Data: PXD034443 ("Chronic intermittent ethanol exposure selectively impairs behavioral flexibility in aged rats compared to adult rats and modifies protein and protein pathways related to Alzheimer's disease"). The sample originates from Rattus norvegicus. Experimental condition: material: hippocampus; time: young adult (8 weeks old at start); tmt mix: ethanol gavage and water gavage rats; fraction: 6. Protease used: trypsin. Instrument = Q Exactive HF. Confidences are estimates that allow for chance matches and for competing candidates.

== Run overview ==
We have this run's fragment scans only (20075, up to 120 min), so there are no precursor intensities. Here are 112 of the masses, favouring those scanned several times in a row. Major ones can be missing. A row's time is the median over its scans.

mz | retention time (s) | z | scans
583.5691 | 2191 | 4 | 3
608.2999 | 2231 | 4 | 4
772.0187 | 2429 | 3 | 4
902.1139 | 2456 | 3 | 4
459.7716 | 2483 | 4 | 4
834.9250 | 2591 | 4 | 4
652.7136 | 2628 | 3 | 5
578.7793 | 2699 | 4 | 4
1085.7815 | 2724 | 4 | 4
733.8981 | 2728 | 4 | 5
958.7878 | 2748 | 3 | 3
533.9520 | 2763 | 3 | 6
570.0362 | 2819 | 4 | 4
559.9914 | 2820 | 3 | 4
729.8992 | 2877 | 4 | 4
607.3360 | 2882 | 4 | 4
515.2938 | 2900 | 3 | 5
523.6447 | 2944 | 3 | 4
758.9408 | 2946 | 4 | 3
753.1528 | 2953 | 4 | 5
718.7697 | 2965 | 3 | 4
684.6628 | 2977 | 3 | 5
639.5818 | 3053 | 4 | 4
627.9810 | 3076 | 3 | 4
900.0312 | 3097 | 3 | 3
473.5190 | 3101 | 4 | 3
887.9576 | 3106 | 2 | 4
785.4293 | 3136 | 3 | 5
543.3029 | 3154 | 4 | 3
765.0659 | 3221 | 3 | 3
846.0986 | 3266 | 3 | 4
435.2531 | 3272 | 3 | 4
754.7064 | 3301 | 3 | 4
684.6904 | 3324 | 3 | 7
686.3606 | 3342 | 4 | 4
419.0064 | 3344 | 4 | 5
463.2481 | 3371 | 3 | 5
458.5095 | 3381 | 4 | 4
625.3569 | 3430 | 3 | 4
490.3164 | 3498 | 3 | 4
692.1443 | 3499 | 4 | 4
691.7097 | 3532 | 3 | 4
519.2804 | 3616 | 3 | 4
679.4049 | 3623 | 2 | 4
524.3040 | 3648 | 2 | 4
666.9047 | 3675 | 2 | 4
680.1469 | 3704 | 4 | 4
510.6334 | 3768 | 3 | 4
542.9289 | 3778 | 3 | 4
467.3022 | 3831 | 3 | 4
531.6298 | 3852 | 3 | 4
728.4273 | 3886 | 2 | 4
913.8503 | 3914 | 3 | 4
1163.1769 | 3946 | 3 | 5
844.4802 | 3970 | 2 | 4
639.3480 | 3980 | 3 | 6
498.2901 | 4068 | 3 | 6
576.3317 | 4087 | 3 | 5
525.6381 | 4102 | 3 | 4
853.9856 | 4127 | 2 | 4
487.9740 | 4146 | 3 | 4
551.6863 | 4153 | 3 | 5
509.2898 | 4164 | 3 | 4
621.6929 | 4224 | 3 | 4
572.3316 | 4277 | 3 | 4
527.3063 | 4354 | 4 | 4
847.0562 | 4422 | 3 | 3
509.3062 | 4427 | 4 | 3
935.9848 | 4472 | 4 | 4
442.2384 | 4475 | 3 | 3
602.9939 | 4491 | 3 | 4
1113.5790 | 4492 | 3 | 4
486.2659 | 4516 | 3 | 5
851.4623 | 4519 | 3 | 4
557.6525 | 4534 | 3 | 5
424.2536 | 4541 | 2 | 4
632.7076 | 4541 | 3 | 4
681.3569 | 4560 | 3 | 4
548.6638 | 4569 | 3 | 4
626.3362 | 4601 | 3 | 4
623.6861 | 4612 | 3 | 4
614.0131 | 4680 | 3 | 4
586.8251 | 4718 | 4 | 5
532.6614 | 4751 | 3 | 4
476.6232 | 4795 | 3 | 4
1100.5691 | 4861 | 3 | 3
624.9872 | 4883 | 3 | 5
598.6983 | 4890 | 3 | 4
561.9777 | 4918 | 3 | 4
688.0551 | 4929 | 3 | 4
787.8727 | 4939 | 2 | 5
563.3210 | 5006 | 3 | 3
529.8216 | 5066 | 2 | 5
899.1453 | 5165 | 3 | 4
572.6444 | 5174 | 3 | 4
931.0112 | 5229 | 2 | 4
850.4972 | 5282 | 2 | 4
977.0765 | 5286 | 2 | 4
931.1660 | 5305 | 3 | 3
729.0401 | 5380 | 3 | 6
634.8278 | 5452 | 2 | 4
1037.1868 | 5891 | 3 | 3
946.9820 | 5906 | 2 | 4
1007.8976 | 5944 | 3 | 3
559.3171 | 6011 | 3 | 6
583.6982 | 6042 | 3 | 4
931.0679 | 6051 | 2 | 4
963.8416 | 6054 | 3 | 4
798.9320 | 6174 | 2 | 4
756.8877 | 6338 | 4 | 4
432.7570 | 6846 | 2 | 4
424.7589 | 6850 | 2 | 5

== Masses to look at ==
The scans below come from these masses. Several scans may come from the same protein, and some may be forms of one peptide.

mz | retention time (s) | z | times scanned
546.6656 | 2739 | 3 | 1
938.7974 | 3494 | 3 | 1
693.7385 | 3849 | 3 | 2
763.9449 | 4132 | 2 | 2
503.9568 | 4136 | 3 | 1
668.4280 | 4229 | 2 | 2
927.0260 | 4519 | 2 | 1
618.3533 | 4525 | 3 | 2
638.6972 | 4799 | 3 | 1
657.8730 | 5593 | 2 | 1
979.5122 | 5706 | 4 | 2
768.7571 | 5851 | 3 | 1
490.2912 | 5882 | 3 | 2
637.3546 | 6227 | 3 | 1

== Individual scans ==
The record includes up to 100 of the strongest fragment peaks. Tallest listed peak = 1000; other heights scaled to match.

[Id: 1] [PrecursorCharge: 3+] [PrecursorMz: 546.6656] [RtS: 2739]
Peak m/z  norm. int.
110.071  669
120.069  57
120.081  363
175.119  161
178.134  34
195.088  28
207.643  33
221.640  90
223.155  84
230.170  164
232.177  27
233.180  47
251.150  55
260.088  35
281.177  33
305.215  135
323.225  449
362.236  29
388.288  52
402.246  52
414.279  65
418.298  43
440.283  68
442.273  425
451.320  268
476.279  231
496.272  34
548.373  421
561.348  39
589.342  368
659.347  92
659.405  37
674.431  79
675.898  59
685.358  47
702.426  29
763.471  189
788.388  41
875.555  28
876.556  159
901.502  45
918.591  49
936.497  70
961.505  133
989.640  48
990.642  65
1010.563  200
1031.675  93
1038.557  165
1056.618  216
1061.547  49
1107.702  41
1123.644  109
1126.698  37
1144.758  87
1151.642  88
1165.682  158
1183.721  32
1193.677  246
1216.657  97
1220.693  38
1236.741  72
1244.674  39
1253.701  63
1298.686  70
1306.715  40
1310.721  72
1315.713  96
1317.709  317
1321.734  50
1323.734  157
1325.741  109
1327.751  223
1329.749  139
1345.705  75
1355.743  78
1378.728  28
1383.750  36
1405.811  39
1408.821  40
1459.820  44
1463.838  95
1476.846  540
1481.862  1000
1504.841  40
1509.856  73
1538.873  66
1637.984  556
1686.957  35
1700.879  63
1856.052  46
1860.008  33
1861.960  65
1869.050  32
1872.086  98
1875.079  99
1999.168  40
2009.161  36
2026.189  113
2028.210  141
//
Ion assignments: 175.12 -> y1 | 402.25 -> y3 | 659.35 -> y6 | 788.39 -> y7 | 1220.69 -> y8 | 418.30 -> b1 | 1107.70 -> b5 | 1236.74 -> b6 | 675.90 -> b7^2 | 1637.98 -> prec | 305.22 -> cleaved tag
Ranked matches: {"(tmtpro)-LK(tmtpro)EGAENLR": "about even", "(tmtpro)-IK(tmtpro)EGAENLR": "about even"}
Leucine and isoleucine cannot be told apart here.
Protein: Serine/threonine-protein kinase N1 (Pkn1, Q63433) (or a close relative)

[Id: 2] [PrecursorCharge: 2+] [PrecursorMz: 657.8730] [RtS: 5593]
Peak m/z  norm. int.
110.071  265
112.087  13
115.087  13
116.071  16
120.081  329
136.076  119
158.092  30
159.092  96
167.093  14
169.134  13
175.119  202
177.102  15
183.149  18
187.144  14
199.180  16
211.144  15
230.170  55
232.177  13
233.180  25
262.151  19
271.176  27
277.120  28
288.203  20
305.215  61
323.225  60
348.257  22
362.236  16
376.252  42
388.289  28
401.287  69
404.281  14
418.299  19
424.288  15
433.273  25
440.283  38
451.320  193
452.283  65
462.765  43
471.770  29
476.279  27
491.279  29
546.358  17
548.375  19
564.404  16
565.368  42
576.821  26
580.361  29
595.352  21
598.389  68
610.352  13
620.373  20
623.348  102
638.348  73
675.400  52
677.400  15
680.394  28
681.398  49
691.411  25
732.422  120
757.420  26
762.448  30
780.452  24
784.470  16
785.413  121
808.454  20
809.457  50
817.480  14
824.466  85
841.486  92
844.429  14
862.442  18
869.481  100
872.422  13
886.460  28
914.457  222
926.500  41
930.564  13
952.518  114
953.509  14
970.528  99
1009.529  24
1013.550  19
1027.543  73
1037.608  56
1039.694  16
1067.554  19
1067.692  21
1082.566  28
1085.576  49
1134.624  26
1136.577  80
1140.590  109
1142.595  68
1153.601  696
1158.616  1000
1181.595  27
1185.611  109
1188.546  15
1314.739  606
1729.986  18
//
Ion assignments: 175.12 -> y1 | 288.20 -> y2 | 401.29 -> y3 | 677.40 -> y5 | 824.47 -> y6 | 953.51 -> y7 | 362.24 -> b1 | 491.28 -> b2 | 638.35 -> b3 | 785.41 -> b4 | 914.46 -> b5 | 1027.54 -> b6 | 158.09 -> y1-17 | 271.18 -> y2-17 | 1009.53 -> b6-18 | 610.35 -> a3 | 757.42 -> a4 | 886.46 -> a5 | 1314.74 -> prec | 112.09 -> immonium R-17 | 120.08 -> immonium F | 305.22 -> cleaved tag
Ranked matches: {"(tmtpro)-GEFFELIR": "almost certain"}
Protein: cGMP-specific 3',5'-cyclic phosphodiesterase (Pde5a, O54735)

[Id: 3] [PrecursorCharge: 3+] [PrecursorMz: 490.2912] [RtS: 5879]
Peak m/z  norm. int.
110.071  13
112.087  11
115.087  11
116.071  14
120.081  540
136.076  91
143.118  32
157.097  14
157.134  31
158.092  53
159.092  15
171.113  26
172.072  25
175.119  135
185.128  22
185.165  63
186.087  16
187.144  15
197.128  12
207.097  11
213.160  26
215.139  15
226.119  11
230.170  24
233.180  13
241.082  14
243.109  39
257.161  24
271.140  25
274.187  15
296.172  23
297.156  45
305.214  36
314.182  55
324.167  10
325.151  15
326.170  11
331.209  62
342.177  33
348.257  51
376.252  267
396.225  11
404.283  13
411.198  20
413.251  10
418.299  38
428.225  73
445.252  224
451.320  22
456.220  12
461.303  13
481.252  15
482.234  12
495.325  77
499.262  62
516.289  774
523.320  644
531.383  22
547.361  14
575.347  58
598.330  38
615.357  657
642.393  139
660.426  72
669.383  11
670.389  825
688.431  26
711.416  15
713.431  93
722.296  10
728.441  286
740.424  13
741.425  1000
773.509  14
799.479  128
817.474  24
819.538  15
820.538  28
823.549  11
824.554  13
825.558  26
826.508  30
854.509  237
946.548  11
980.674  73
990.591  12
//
Ion assignments: 175.12 -> y1 | 274.19 -> y2 | 331.21 -> y3 | 445.25 -> y4 | 516.29 -> y5 | 615.36 -> y6 | 728.44 -> y7 | 799.48 -> y8 | 946.55 -> y9 | 376.25 -> b1 | 523.32 -> b2 | 670.39 -> b3 | 741.43 -> b4 | 854.51 -> b5 | 158.09 -> y1-17 | 257.16 -> y2-17 | 314.18 -> y3-17 | 428.23 -> y4-17 | 499.26 -> y5-17 | 598.33 -> y6-17 | 711.42 -> y7-17 | 348.26 -> a1 | 495.33 -> a2 | 642.39 -> a3 | 713.43 -> a4 | 143.12 -> int. VA-28 | 157.10 -> int. GV | 157.13 -> int. AL-28 | 171.11 -> int. VA | 172.07 -> int. NG | 185.13 -> int. AL | 185.17 -> int. LV-28 | 186.09 -> int. AN | 213.16 -> int. LV | 243.11 -> int. ANG | 271.14 -> int. NGV | 342.18 -> int. VANG | 112.09 -> immonium R-17 | 120.08 -> immonium F | 305.21 -> cleaved tag
Ranked matches: {"(tmtpro)-AFFALVANGVR": "almost certain"}
Protein: Protein kinase AMP-activated non-catalytic subunit gamma 2 (Prkag2, A0A140UHX4)

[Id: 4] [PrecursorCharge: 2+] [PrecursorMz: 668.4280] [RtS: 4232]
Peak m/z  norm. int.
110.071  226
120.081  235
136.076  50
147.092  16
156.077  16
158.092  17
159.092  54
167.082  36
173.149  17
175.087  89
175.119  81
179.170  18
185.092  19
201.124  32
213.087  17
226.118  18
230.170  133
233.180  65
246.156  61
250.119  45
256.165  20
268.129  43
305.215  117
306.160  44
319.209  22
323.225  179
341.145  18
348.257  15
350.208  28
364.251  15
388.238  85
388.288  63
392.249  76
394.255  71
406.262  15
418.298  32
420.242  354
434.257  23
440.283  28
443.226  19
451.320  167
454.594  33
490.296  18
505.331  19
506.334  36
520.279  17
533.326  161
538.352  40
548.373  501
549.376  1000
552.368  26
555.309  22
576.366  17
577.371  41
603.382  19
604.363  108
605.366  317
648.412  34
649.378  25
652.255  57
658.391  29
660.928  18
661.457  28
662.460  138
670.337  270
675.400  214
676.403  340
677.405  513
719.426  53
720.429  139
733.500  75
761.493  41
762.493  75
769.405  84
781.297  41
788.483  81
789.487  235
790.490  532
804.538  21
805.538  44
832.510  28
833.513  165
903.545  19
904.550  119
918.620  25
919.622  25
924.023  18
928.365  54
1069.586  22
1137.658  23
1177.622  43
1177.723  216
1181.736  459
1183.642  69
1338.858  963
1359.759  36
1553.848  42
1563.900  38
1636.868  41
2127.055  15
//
Ion assignments: 451.32 -> y1 | 548.37 -> y2 | 661.46 -> y3 | 420.24 -> b1 | 533.33 -> b2 | 604.36 -> b3 | 675.40 -> b4 | 788.48 -> b5 | 392.25 -> a1 | 505.33 -> a2 | 576.37 -> a3 | 305.22 -> cleaved tag
Ranked matches: {"(tmtpro)-DLAAIPK(tmtpro)": "about even", "(tmtpro)-DLAALPK(tmtpro)": "about even"}
Leucine and isoleucine cannot be told apart here.
Protein: Dematin actin binding protein (Dmtn, A0A8I6AT61)

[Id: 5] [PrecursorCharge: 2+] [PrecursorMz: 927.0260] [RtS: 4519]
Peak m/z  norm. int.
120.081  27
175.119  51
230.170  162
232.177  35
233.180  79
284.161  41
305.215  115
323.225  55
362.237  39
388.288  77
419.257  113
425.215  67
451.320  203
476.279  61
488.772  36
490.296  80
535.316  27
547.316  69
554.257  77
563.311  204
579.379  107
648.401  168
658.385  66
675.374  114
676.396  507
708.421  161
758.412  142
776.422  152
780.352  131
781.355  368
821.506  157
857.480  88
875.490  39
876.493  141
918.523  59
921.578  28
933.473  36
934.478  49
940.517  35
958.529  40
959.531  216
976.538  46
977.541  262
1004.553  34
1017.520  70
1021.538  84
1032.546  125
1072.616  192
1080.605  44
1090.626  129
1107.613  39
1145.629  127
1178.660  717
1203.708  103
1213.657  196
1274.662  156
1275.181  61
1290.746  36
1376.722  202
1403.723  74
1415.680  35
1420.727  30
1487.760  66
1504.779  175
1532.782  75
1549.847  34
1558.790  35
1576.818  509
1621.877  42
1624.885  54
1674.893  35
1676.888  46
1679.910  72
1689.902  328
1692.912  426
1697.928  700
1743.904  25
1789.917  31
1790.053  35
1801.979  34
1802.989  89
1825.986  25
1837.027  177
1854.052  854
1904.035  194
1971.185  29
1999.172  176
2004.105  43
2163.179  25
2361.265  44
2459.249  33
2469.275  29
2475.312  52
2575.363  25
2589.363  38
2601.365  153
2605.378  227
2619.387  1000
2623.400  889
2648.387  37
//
Ion assignments: 451.32 -> y1 | 579.38 -> y2 | 708.42 -> y3 | 821.51 -> y4 | 1080.61 -> y6 | 1290.75 -> y8 | 362.24 -> b1 | 476.28 -> b2 | 563.31 -> b3 | 676.40 -> b4 | 933.47 -> b6 | 1032.55 -> b7 | 1145.63 -> b8 | 1274.66 -> b9 | 658.39 -> b4-18 | 535.32 -> a3 | 648.40 -> a4 | 1004.55 -> a7 | 305.22 -> cleaved tag
Ranked matches: {"(tmtpro)-GNSLPC(cam)VLEQK(tmtpro)": "almost certain"}
Protein: Dematin actin binding protein (Dmtn, A0A8I6AT61)
Likely co-fragmented peptide: (tmtpro)-NAGQTVTIIAQYK(tmtpro)PEEYSR (3+), giving 175.12 -> y1 | 425.22 -> y3 | 490.30 -> b2 | 547.32 -> b3 | 554.26 -> y4 | 675.37 -> b4 | 776.42 -> b5 | 780.35 -> y6 | 875.49 -> b6 | 976.54 -> b7

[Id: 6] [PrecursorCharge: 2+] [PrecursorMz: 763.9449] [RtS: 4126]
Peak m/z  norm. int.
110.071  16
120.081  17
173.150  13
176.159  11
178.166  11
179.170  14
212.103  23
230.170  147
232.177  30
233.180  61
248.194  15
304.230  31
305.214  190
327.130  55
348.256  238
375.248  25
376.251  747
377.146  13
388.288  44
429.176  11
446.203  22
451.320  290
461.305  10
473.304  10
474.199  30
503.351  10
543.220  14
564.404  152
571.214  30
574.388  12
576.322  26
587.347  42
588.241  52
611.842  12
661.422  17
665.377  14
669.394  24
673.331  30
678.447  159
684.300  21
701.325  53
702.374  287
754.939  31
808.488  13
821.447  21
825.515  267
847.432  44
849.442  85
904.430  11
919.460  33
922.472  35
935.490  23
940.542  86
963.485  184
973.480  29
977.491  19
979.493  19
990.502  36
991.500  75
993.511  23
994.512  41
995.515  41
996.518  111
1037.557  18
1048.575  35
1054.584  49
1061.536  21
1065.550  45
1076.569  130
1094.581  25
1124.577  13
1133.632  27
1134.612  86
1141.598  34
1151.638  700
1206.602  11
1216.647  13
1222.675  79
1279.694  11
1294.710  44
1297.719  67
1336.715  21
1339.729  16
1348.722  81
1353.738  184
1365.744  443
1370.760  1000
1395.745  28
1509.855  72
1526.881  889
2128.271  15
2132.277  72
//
Ion assignments: 451.32 -> y1 | 564.40 -> y2 | 678.45 -> y3 | 825.52 -> y4 | 940.54 -> y5 | 1054.58 -> y6 | 1151.64 -> y7 | 576.32 -> y7^2 | 376.25 -> b1 | 473.30 -> b2 | 587.35 -> b3 | 702.37 -> b4 | 849.44 -> b5 | 963.49 -> b6 | 1076.57 -> b7 | 661.42 -> y3-17 | 808.49 -> y4-17 | 1037.56 -> y6-17 | 1133.63 -> y7-18 | 1134.61 -> y7-17 | 348.26 -> a1 | 821.45 -> a5 | 935.49 -> a6 | 1048.58 -> a7 | 754.94 -> prec-18^2 | 1526.88 -> prec | 212.10 -> int. PN | 327.13 -> int. PND | 377.15 -> int. NDF | 474.20 -> int. PNDF | 588.24 -> int. PNDFN | 701.33 -> int. PNDFNL | 120.08 -> immonium F | 305.21 -> cleaved tag
Ranked matches: {"(tmtpro)-APNDFNLK(tmtpro)": "almost certain"}
Protein: Alpha-1,4 glucan phosphorylase (Pygm, B1WBU9)

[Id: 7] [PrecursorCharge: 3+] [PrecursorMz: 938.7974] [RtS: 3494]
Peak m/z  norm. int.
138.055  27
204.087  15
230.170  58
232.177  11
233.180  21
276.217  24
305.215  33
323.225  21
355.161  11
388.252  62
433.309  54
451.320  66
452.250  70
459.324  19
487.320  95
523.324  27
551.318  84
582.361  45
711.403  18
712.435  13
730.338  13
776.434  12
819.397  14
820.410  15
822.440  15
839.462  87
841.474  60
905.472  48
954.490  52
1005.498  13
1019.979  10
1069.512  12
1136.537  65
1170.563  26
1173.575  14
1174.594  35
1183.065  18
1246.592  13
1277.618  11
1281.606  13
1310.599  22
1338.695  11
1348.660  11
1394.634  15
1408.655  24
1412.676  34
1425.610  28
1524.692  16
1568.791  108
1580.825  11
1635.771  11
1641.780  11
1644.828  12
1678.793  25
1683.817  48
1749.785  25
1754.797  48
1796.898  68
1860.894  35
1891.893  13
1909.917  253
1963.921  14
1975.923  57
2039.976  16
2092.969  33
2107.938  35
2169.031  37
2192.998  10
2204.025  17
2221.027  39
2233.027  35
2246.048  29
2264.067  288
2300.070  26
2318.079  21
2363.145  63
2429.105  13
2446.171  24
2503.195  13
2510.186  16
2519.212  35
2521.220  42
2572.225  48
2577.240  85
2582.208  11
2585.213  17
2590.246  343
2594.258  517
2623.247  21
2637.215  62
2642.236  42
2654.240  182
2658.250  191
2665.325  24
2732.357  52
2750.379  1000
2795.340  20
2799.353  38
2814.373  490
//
Ion assignments: 451.32 -> y1 | 582.36 -> y2 | 711.40 -> y3 | 839.46 -> y4 | 954.49 -> y5 | 1069.51 -> y6 | 1170.56 -> y7 | 1568.79 -> y10 | 1683.82 -> y11 | 1909.92 -> y13 | 1019.98 -> y14^2 | 2264.07 -> y16 | 2363.15 -> y17 | 452.25 -> b1 | 551.32 -> b2 | 776.43 -> b4 | 905.47 -> b5 | 1246.59 -> b8 | 1644.83 -> b11 | 1860.89 -> b13 | 1975.92 -> b14 | 2233.03 -> b16 | 433.31 -> y1-18 | 822.44 -> y4-17 | 1281.61 -> y8-18 | 1891.89 -> y13-18 | 2246.05 -> y16-18 | 487.32 -> b2-64 | 712.44 -> b4-64 | 841.47 -> b5-64 | 1338.70 -> b9-64 | 1580.83 -> b11-64 | 1796.90 -> b13-64 | 2039.98 -> b15-64 | 2169.03 -> b16-64 | 2300.07 -> b17-64 | 523.32 -> a2 | 2814.37 -> prec | 355.16 -> int. PQE | 305.22 -> cleaved tag
Ranked matches: {"(tmtpro)-M(ox)VPQEPEDRLETDDQEMK(tmtpro)": "almost certain"}
Protein: Calcium/calmodulin-dependent protein kinase type IV (Camk4, P13234)

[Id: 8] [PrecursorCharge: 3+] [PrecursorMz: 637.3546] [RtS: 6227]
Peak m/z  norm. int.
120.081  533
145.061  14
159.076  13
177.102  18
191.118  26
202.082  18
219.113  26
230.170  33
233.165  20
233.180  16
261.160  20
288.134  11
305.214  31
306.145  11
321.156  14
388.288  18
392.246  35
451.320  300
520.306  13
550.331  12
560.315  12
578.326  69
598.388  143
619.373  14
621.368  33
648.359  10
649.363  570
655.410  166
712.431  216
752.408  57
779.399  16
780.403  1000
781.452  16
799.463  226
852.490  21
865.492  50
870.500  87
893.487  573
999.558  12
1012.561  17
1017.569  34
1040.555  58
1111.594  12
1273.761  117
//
Ion assignments: 451.32 -> y1 | 598.39 -> y2 | 655.41 -> y3 | 712.43 -> y4 | 799.46 -> y5 | 870.50 -> y6 | 1017.57 -> y7 | 392.25 -> b1 | 578.33 -> b2 | 649.36 -> b3 | 780.40 -> b4 | 893.49 -> b5 | 1040.56 -> b6 | 1111.59 -> b7 | 781.45 -> y5-18 | 852.49 -> y6-18 | 999.56 -> y7-18 | 560.32 -> b2-18 | 550.33 -> a2 | 621.37 -> a3 | 752.41 -> a4 | 865.49 -> a5 | 1012.56 -> a6 | 145.06 -> int. SG | 159.08 -> int. AS | 191.12 -> int. FA-28 | 202.08 -> int. SGG | 219.11 -> int. FA | 233.17 -> int. LF-28 | 261.16 -> int. LF | 288.13 -> int. FAS-18 | 306.15 -> int. FAS | 120.08 -> immonium F | 305.21 -> cleaved tag
Ranked matches: {"(tmtpro)-SWAMLFASGGFK(tmtpro)": "almost certain"}
Protein: Lambda-crystallin homolog (Cryl1, Q811X6)

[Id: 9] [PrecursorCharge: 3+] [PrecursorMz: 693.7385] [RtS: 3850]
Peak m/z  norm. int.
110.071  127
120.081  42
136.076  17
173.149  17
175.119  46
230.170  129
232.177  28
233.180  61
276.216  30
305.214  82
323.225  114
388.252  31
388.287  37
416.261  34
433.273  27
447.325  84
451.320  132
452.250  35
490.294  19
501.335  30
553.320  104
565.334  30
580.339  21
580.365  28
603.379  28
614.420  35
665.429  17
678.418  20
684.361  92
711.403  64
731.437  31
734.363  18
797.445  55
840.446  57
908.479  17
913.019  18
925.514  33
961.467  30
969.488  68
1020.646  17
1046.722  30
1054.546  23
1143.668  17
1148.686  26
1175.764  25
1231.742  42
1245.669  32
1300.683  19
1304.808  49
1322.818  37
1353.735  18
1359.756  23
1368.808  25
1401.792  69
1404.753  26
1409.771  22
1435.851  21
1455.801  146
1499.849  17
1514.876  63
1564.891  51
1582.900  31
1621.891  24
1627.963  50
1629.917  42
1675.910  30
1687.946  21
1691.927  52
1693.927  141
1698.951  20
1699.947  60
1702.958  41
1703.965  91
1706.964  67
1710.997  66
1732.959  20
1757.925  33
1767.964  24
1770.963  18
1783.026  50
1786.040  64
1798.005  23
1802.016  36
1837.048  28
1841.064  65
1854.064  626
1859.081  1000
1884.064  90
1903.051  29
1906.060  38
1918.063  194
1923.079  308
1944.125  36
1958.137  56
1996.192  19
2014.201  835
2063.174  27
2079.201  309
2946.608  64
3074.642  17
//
Ion assignments: 451.32 -> y1 | 580.37 -> y2 | 711.40 -> y3 | 840.45 -> y4 | 969.49 -> y5 | 1401.79 -> y6 | 1514.88 -> y7 | 1627.96 -> y8 | 452.25 -> b1 | 565.33 -> b2 | 678.42 -> b3 | 1368.81 -> b6 | 1499.85 -> b7 | 501.34 -> b2-64 | 614.42 -> b3-64 | 1046.72 -> b4-64 | 1175.76 -> b5-64 | 1304.81 -> b6-64 | 1435.85 -> b7-64 | 1564.89 -> b8-64 | 2079.20 -> prec | 305.21 -> cleaved tag
Ranked matches: {"(tmtpro)-M(ox)ILK(tmtpro)EEMEK(tmtpro)": "highly likely"}
Protein: Dematin actin binding protein (Dmtn, A0A8I6AT61)

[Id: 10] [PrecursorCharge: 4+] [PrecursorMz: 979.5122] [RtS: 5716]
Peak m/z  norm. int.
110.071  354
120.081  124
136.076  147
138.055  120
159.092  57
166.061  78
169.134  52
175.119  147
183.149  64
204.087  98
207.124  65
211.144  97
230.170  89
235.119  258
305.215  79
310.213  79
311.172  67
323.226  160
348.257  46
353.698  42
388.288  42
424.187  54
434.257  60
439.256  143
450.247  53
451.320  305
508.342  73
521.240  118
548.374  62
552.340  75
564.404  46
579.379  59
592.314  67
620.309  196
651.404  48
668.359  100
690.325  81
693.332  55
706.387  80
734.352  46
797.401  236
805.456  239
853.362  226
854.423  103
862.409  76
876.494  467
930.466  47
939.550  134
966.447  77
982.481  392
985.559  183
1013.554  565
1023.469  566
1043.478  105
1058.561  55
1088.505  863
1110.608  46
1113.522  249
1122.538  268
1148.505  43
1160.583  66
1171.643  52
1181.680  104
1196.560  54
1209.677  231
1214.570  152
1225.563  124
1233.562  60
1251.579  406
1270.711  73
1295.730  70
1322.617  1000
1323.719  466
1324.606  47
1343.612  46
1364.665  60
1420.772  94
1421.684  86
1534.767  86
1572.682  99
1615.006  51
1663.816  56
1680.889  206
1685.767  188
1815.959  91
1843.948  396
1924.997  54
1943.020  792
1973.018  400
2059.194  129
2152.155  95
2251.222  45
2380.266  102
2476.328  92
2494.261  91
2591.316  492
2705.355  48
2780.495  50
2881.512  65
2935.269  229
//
Ion assignments: 175.12 -> y1 | 690.33 -> y6 | 862.41 -> y8 | 1088.51 -> y10 | 1225.56 -> y11 | 1322.62 -> y12 | 1421.68 -> y13 | 1534.77 -> y14 | 1663.82 -> y15 | 1973.02 -> y18 | 706.39 -> b3 | 805.46 -> b4 | 876.49 -> b5 | 1013.55 -> b6 | 1110.61 -> b7 | 1209.68 -> b8 | 1323.72 -> b9 | 1420.77 -> b10 | 1680.89 -> b12 | 1843.95 -> b13 | 1943.02 -> b14 | 1925.00 -> b14-18 | 2476.33 -> b19-18 | 985.56 -> a6 | 1181.68 -> a8 | 1295.73 -> a9 | 1815.96 -> a13 | 183.15 -> int. PL-28 | 207.12 -> int. HP-28 | 211.14 -> int. PL | 235.12 -> int. HP | 310.21 -> int. VPL | 311.17 -> int. PVN | 424.19 -> int. PYY | 439.26 -> int. PLVE | 521.24 -> int. PPYY | 552.34 -> int. PLVEL | 620.31 -> int. PPYYV | 651.40 -> int. PLVELV | 110.07 -> immonium H | 136.08 -> immonium Y | 305.22 -> cleaved tag
Ranked matches: {"(tmtpro)-QC(cam)IVAHPVNPPYYVPLVELVPHPETAPATMDR": "almost certain"}
Protein: Lambda-crystallin homolog (Cryl1, Q811X6)

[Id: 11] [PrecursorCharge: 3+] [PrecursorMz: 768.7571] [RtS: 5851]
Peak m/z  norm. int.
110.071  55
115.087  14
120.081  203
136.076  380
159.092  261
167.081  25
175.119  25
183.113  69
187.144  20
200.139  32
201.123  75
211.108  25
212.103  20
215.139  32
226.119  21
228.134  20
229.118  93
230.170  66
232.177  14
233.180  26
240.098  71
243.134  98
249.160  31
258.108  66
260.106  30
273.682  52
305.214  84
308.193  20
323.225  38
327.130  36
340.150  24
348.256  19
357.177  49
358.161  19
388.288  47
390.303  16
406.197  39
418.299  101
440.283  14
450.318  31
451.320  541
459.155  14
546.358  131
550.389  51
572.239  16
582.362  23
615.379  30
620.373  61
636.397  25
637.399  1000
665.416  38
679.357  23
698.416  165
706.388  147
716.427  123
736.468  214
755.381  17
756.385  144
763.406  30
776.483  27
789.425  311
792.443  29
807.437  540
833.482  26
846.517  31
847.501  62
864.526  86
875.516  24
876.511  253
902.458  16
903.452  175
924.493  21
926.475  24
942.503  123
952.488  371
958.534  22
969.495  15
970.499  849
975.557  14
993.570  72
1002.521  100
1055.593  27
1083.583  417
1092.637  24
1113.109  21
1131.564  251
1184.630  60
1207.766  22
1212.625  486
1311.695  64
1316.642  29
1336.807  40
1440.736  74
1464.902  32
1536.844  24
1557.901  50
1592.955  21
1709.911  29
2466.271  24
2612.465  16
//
Ion assignments: 451.32 -> y1 | 637.40 -> y2 | 736.47 -> y3 | 864.53 -> y4 | 993.57 -> y5 | 1092.64 -> y6 | 418.30 -> b1 | 546.36 -> b2 | 706.39 -> b3 | 807.44 -> b4 | 970.50 -> b5 | 1083.58 -> b6 | 1212.63 -> b7 | 1311.70 -> b8 | 1440.74 -> b9 | 620.37 -> y2-17 | 846.52 -> y4-18 | 847.50 -> y4-17 | 975.56 -> y5-18 | 789.43 -> b4-18 | 952.49 -> b5-18 | 390.30 -> a1 | 942.50 -> a5 | 1055.59 -> a6 | 1184.63 -> a7 | 200.14 -> int. QV-28 | 201.12 -> int. EV-28 | 211.11 -> int. EV-18 | 215.14 -> int. IE-28 | 228.13 -> int. QV | 229.12 -> int. EV | 240.10 -> int. EQ-18 | 243.13 -> int. IE | 258.11 -> int. EQ | 340.15 -> int. EVE-18 | 357.18 -> int. VEQ | 358.16 -> int. EVE | 406.20 -> int. YIE | 136.08 -> immonium Y | 159.09 -> immonium W | 305.21 -> cleaved tag
Ranked matches: {"(tmtpro)-LQC(cam)TYIEVEQVWK(tmtpro)": "almost certain"}
Protein: Secernin-2 (Scrn2, Q6AYR8)

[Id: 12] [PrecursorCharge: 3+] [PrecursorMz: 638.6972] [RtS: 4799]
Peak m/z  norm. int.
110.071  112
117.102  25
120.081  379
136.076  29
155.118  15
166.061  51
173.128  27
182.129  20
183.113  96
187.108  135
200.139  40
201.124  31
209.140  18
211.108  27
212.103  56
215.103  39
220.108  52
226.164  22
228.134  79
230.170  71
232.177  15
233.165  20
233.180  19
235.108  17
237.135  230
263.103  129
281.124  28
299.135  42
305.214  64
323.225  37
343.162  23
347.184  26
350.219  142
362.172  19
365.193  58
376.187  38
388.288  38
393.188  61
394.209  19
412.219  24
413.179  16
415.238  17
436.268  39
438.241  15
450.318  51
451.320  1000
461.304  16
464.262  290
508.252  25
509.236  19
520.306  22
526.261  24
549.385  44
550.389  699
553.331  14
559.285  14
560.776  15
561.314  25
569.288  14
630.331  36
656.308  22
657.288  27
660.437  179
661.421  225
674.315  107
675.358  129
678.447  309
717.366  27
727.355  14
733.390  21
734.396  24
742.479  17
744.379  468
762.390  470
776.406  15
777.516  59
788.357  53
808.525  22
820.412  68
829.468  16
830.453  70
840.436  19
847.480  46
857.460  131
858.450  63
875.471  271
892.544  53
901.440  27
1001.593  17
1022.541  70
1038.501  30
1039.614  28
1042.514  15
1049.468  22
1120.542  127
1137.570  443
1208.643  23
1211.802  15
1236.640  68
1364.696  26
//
Ion assignments: 451.32 -> y1 | 226.16 -> y1^2 | 550.39 -> y2 | 678.45 -> y3 | 777.52 -> y4 | 892.54 -> y5 | 1039.61 -> y6 | 520.31 -> y6^2 | 237.14 -> b2 | 350.22 -> b3 | 464.26 -> b4 | 561.31 -> b5 | 675.36 -> b6 | 762.39 -> b7 | 875.47 -> b8 | 438.24 -> b8^2 | 1022.54 -> b9 | 1137.57 -> b10 | 569.29 -> b10^2 | 1236.64 -> b11 | 1364.70 -> b12 | 660.44 -> y3-18 | 661.42 -> y3-17 | 744.38 -> b7-18 | 857.46 -> b8-18 | 858.45 -> b8-17 | 1120.54 -> b10-17 | 560.78 -> b10-17^2 | 209.14 -> a2 | 436.27 -> a4 | 734.40 -> a7 | 847.48 -> a8 | 1208.64 -> a11 | 173.13 -> int. SL-28 | 183.11 -> int. SL-18 | 187.11 -> int. DV-28 | 200.14 -> int. IN-28 | 201.12 -> int. SL | 212.10 -> int. NP | 215.10 -> int. DV | 228.13 -> int. IN | 235.11 -> int. FD-28 | 263.10 -> int. FD | 281.12 -> int. PNS-18 | 299.14 -> int. PNS | 343.16 -> int. DVQ | 362.17 -> int. FDV | 365.19 -> int. HIN | 376.19 -> int. LFD | 412.22 -> int. PNSL | 413.18 -> int. NPNS | 559.29 -> int. PNSLF | 674.32 -> int. PNSLFD | 110.07 -> immonium H | 120.08 -> immonium F | 305.21 -> cleaved tag
Ranked matches: {"VHINPNSLFDVQVK(tmtpro)": "almost certain"}
Protein: Alpha-1,4 glucan phosphorylase (Pygm, B1WBU9)

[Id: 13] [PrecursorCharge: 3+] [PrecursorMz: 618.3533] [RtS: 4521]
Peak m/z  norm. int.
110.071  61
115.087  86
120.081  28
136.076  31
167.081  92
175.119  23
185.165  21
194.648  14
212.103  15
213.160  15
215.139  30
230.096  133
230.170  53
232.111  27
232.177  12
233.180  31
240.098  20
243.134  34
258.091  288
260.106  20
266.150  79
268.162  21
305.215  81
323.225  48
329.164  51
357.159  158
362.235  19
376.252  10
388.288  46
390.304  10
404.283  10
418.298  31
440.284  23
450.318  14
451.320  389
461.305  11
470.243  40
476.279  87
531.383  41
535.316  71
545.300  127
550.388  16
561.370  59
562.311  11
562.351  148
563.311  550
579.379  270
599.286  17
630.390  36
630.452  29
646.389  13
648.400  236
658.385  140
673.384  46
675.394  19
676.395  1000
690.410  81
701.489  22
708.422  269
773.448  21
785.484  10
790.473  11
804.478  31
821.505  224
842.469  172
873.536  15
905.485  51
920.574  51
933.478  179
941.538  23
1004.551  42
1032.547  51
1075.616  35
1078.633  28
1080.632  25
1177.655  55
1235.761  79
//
Same neutral mass as scan 5, in a different charge state and at about the same time. Shared peaks include scan 5's b3, b4, b6, b7, y1, y2, y3 and y4.
Ion assignments: 451.32 -> y1 | 579.38 -> y2 | 708.42 -> y3 | 821.51 -> y4 | 920.57 -> y5 | 1177.66 -> y7 | 362.24 -> b1 | 476.28 -> b2 | 563.31 -> b3 | 676.40 -> b4 | 773.45 -> b5 | 933.48 -> b6 | 1032.55 -> b7 | 561.37 -> y2-18 | 562.35 -> y2-17 | 690.41 -> y3-18 | 804.48 -> y4-17 | 545.30 -> b3-18 | 658.39 -> b4-18 | 535.32 -> a3 | 648.40 -> a4 | 905.49 -> a6 | 1004.55 -> a7 | 185.17 -> int. VL-28 | 213.16 -> int. VL | 215.14 -> int. LE-28 | 230.10 -> int. PC(cam)-28 | 232.11 -> int. C(cam)V-28 | 243.13 -> int. LE | 258.09 -> int. PC(cam) | 260.11 -> int. C(cam)V | 357.16 -> int. PC(cam)V | 470.24 -> int. LPC(cam)V | 599.29 -> int. PC(cam)VLE | 305.22 -> cleaved tag
Ranked matches: {"(tmtpro)-GNSLPC(cam)VLEQK(tmtpro)": "almost certain"}
Protein: Dematin actin binding protein (Dmtn, A0A8I6AT61)

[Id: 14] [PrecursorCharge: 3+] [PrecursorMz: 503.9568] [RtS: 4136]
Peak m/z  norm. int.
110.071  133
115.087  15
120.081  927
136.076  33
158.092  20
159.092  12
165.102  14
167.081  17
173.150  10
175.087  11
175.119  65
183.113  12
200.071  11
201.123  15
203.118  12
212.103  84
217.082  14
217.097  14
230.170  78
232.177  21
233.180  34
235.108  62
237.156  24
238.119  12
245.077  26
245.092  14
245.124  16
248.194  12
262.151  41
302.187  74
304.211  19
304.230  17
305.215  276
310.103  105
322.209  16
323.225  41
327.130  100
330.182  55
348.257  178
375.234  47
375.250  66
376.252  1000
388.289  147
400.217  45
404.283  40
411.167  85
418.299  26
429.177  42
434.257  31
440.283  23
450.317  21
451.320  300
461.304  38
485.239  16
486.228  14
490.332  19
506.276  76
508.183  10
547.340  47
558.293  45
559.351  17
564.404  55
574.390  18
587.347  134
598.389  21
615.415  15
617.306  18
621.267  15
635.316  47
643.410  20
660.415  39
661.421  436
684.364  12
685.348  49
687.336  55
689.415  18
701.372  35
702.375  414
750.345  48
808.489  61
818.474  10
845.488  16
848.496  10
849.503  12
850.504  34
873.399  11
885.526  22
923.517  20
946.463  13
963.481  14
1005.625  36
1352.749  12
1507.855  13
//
Against scan 6, the neutral mass is about 17.03 Da lighter. The peaks in common include that scan's b1, b3, b4, y1 and y2. Shifted by that mass: that scan's b6 to 946.46, y3 to 661.42, y4 to 808.49, y5 to 923.52.
Ion assignments: 451.32 -> y1 | 564.40 -> y2 | 661.42 -> y3 | 808.49 -> y4 | 923.52 -> y5 | 376.25 -> b1 | 587.35 -> b3 | 702.38 -> b4 | 946.46 -> b6 | 643.41 -> y3-18 | 684.36 -> b4-18 | 685.35 -> b4-17 | 348.26 -> a1 | 559.35 -> a3 | 212.10 -> int. PN | 217.10 -> int. FN(-nh3)-28 | 245.09 -> int. FN(-nh3) | 327.13 -> int. PND | 120.08 -> immonium F | 305.22 -> cleaved tag
Ranked matches: {"(tmtpro)-APNDFN(-nh3)LK(tmtpro)": "more likely than not"}
Protein: Alpha-1,4 glucan phosphorylase (Pygm, B1WBU9), if the peptide is right

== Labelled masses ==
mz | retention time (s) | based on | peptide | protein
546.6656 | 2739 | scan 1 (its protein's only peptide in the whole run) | (tmtpro)-LK(tmtpro)EGAENLR (I or L uncertain) | Pkn1 (or a close relative) (rests on one peptide)
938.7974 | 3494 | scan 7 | (tmtpro)-M(ox)VPQEPEDRLETDDQEMK(tmtpro) | Camk4
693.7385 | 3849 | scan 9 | (tmtpro)-M(ox)ILK(tmtpro)EEMEK(tmtpro) | Dmtn
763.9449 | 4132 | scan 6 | (tmtpro)-APNDFNLK(tmtpro) | Pygm
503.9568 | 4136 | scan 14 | (tmtpro)-APNDFN(-nh3)LK(tmtpro) (uncertain) | Pygm, if the peptide is right
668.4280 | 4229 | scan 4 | (tmtpro)-DLAAIPK(tmtpro) (I or L uncertain) | Dmtn
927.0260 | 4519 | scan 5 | (tmtpro)-GNSLPC(cam)VLEQK(tmtpro) | Dmtn
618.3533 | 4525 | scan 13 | (tmtpro)-GNSLPC(cam)VLEQK(tmtpro) | Dmtn
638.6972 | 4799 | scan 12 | VHINPNSLFDVQVK(tmtpro) | Pygm
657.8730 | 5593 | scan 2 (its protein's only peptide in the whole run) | (tmtpro)-GEFFELIR | Pde5a (rests on one peptide)
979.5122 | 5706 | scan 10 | (tmtpro)-QC(cam)IVAHPVNPPYYVPLVELVPHPETAPATMDR | Cryl1
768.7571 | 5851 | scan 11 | (tmtpro)-LQC(cam)TYIEVEQVWK(tmtpro) | Scrn2
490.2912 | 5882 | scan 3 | (tmtpro)-AFFALVANGVR | Prkag2
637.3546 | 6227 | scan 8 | (tmtpro)-SWAMLFASGGFK(tmtpro) | Cryl1

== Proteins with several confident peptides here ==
- Scans 4, 5, 9 and 13: 3 peptides of Dematin actin binding protein (Dmtn, A0A8I6AT61). These scans cover residues 43-49, 251-259 and 331-341 of its 405 residues.
- Scans 6 and 12: 2 peptides of Alpha-1,4 glucan phosphorylase (Pygm, B1WBU9). These scans cover residues 249-256 and 556-569 of its 842 residues. Scan 14 may belong here too.
- Scans 8 and 10: 2 peptides of Lambda-crystallin homolog (Cryl1, Q811X6). These scans cover residues 20-31 and 140-171 of its 319 residues.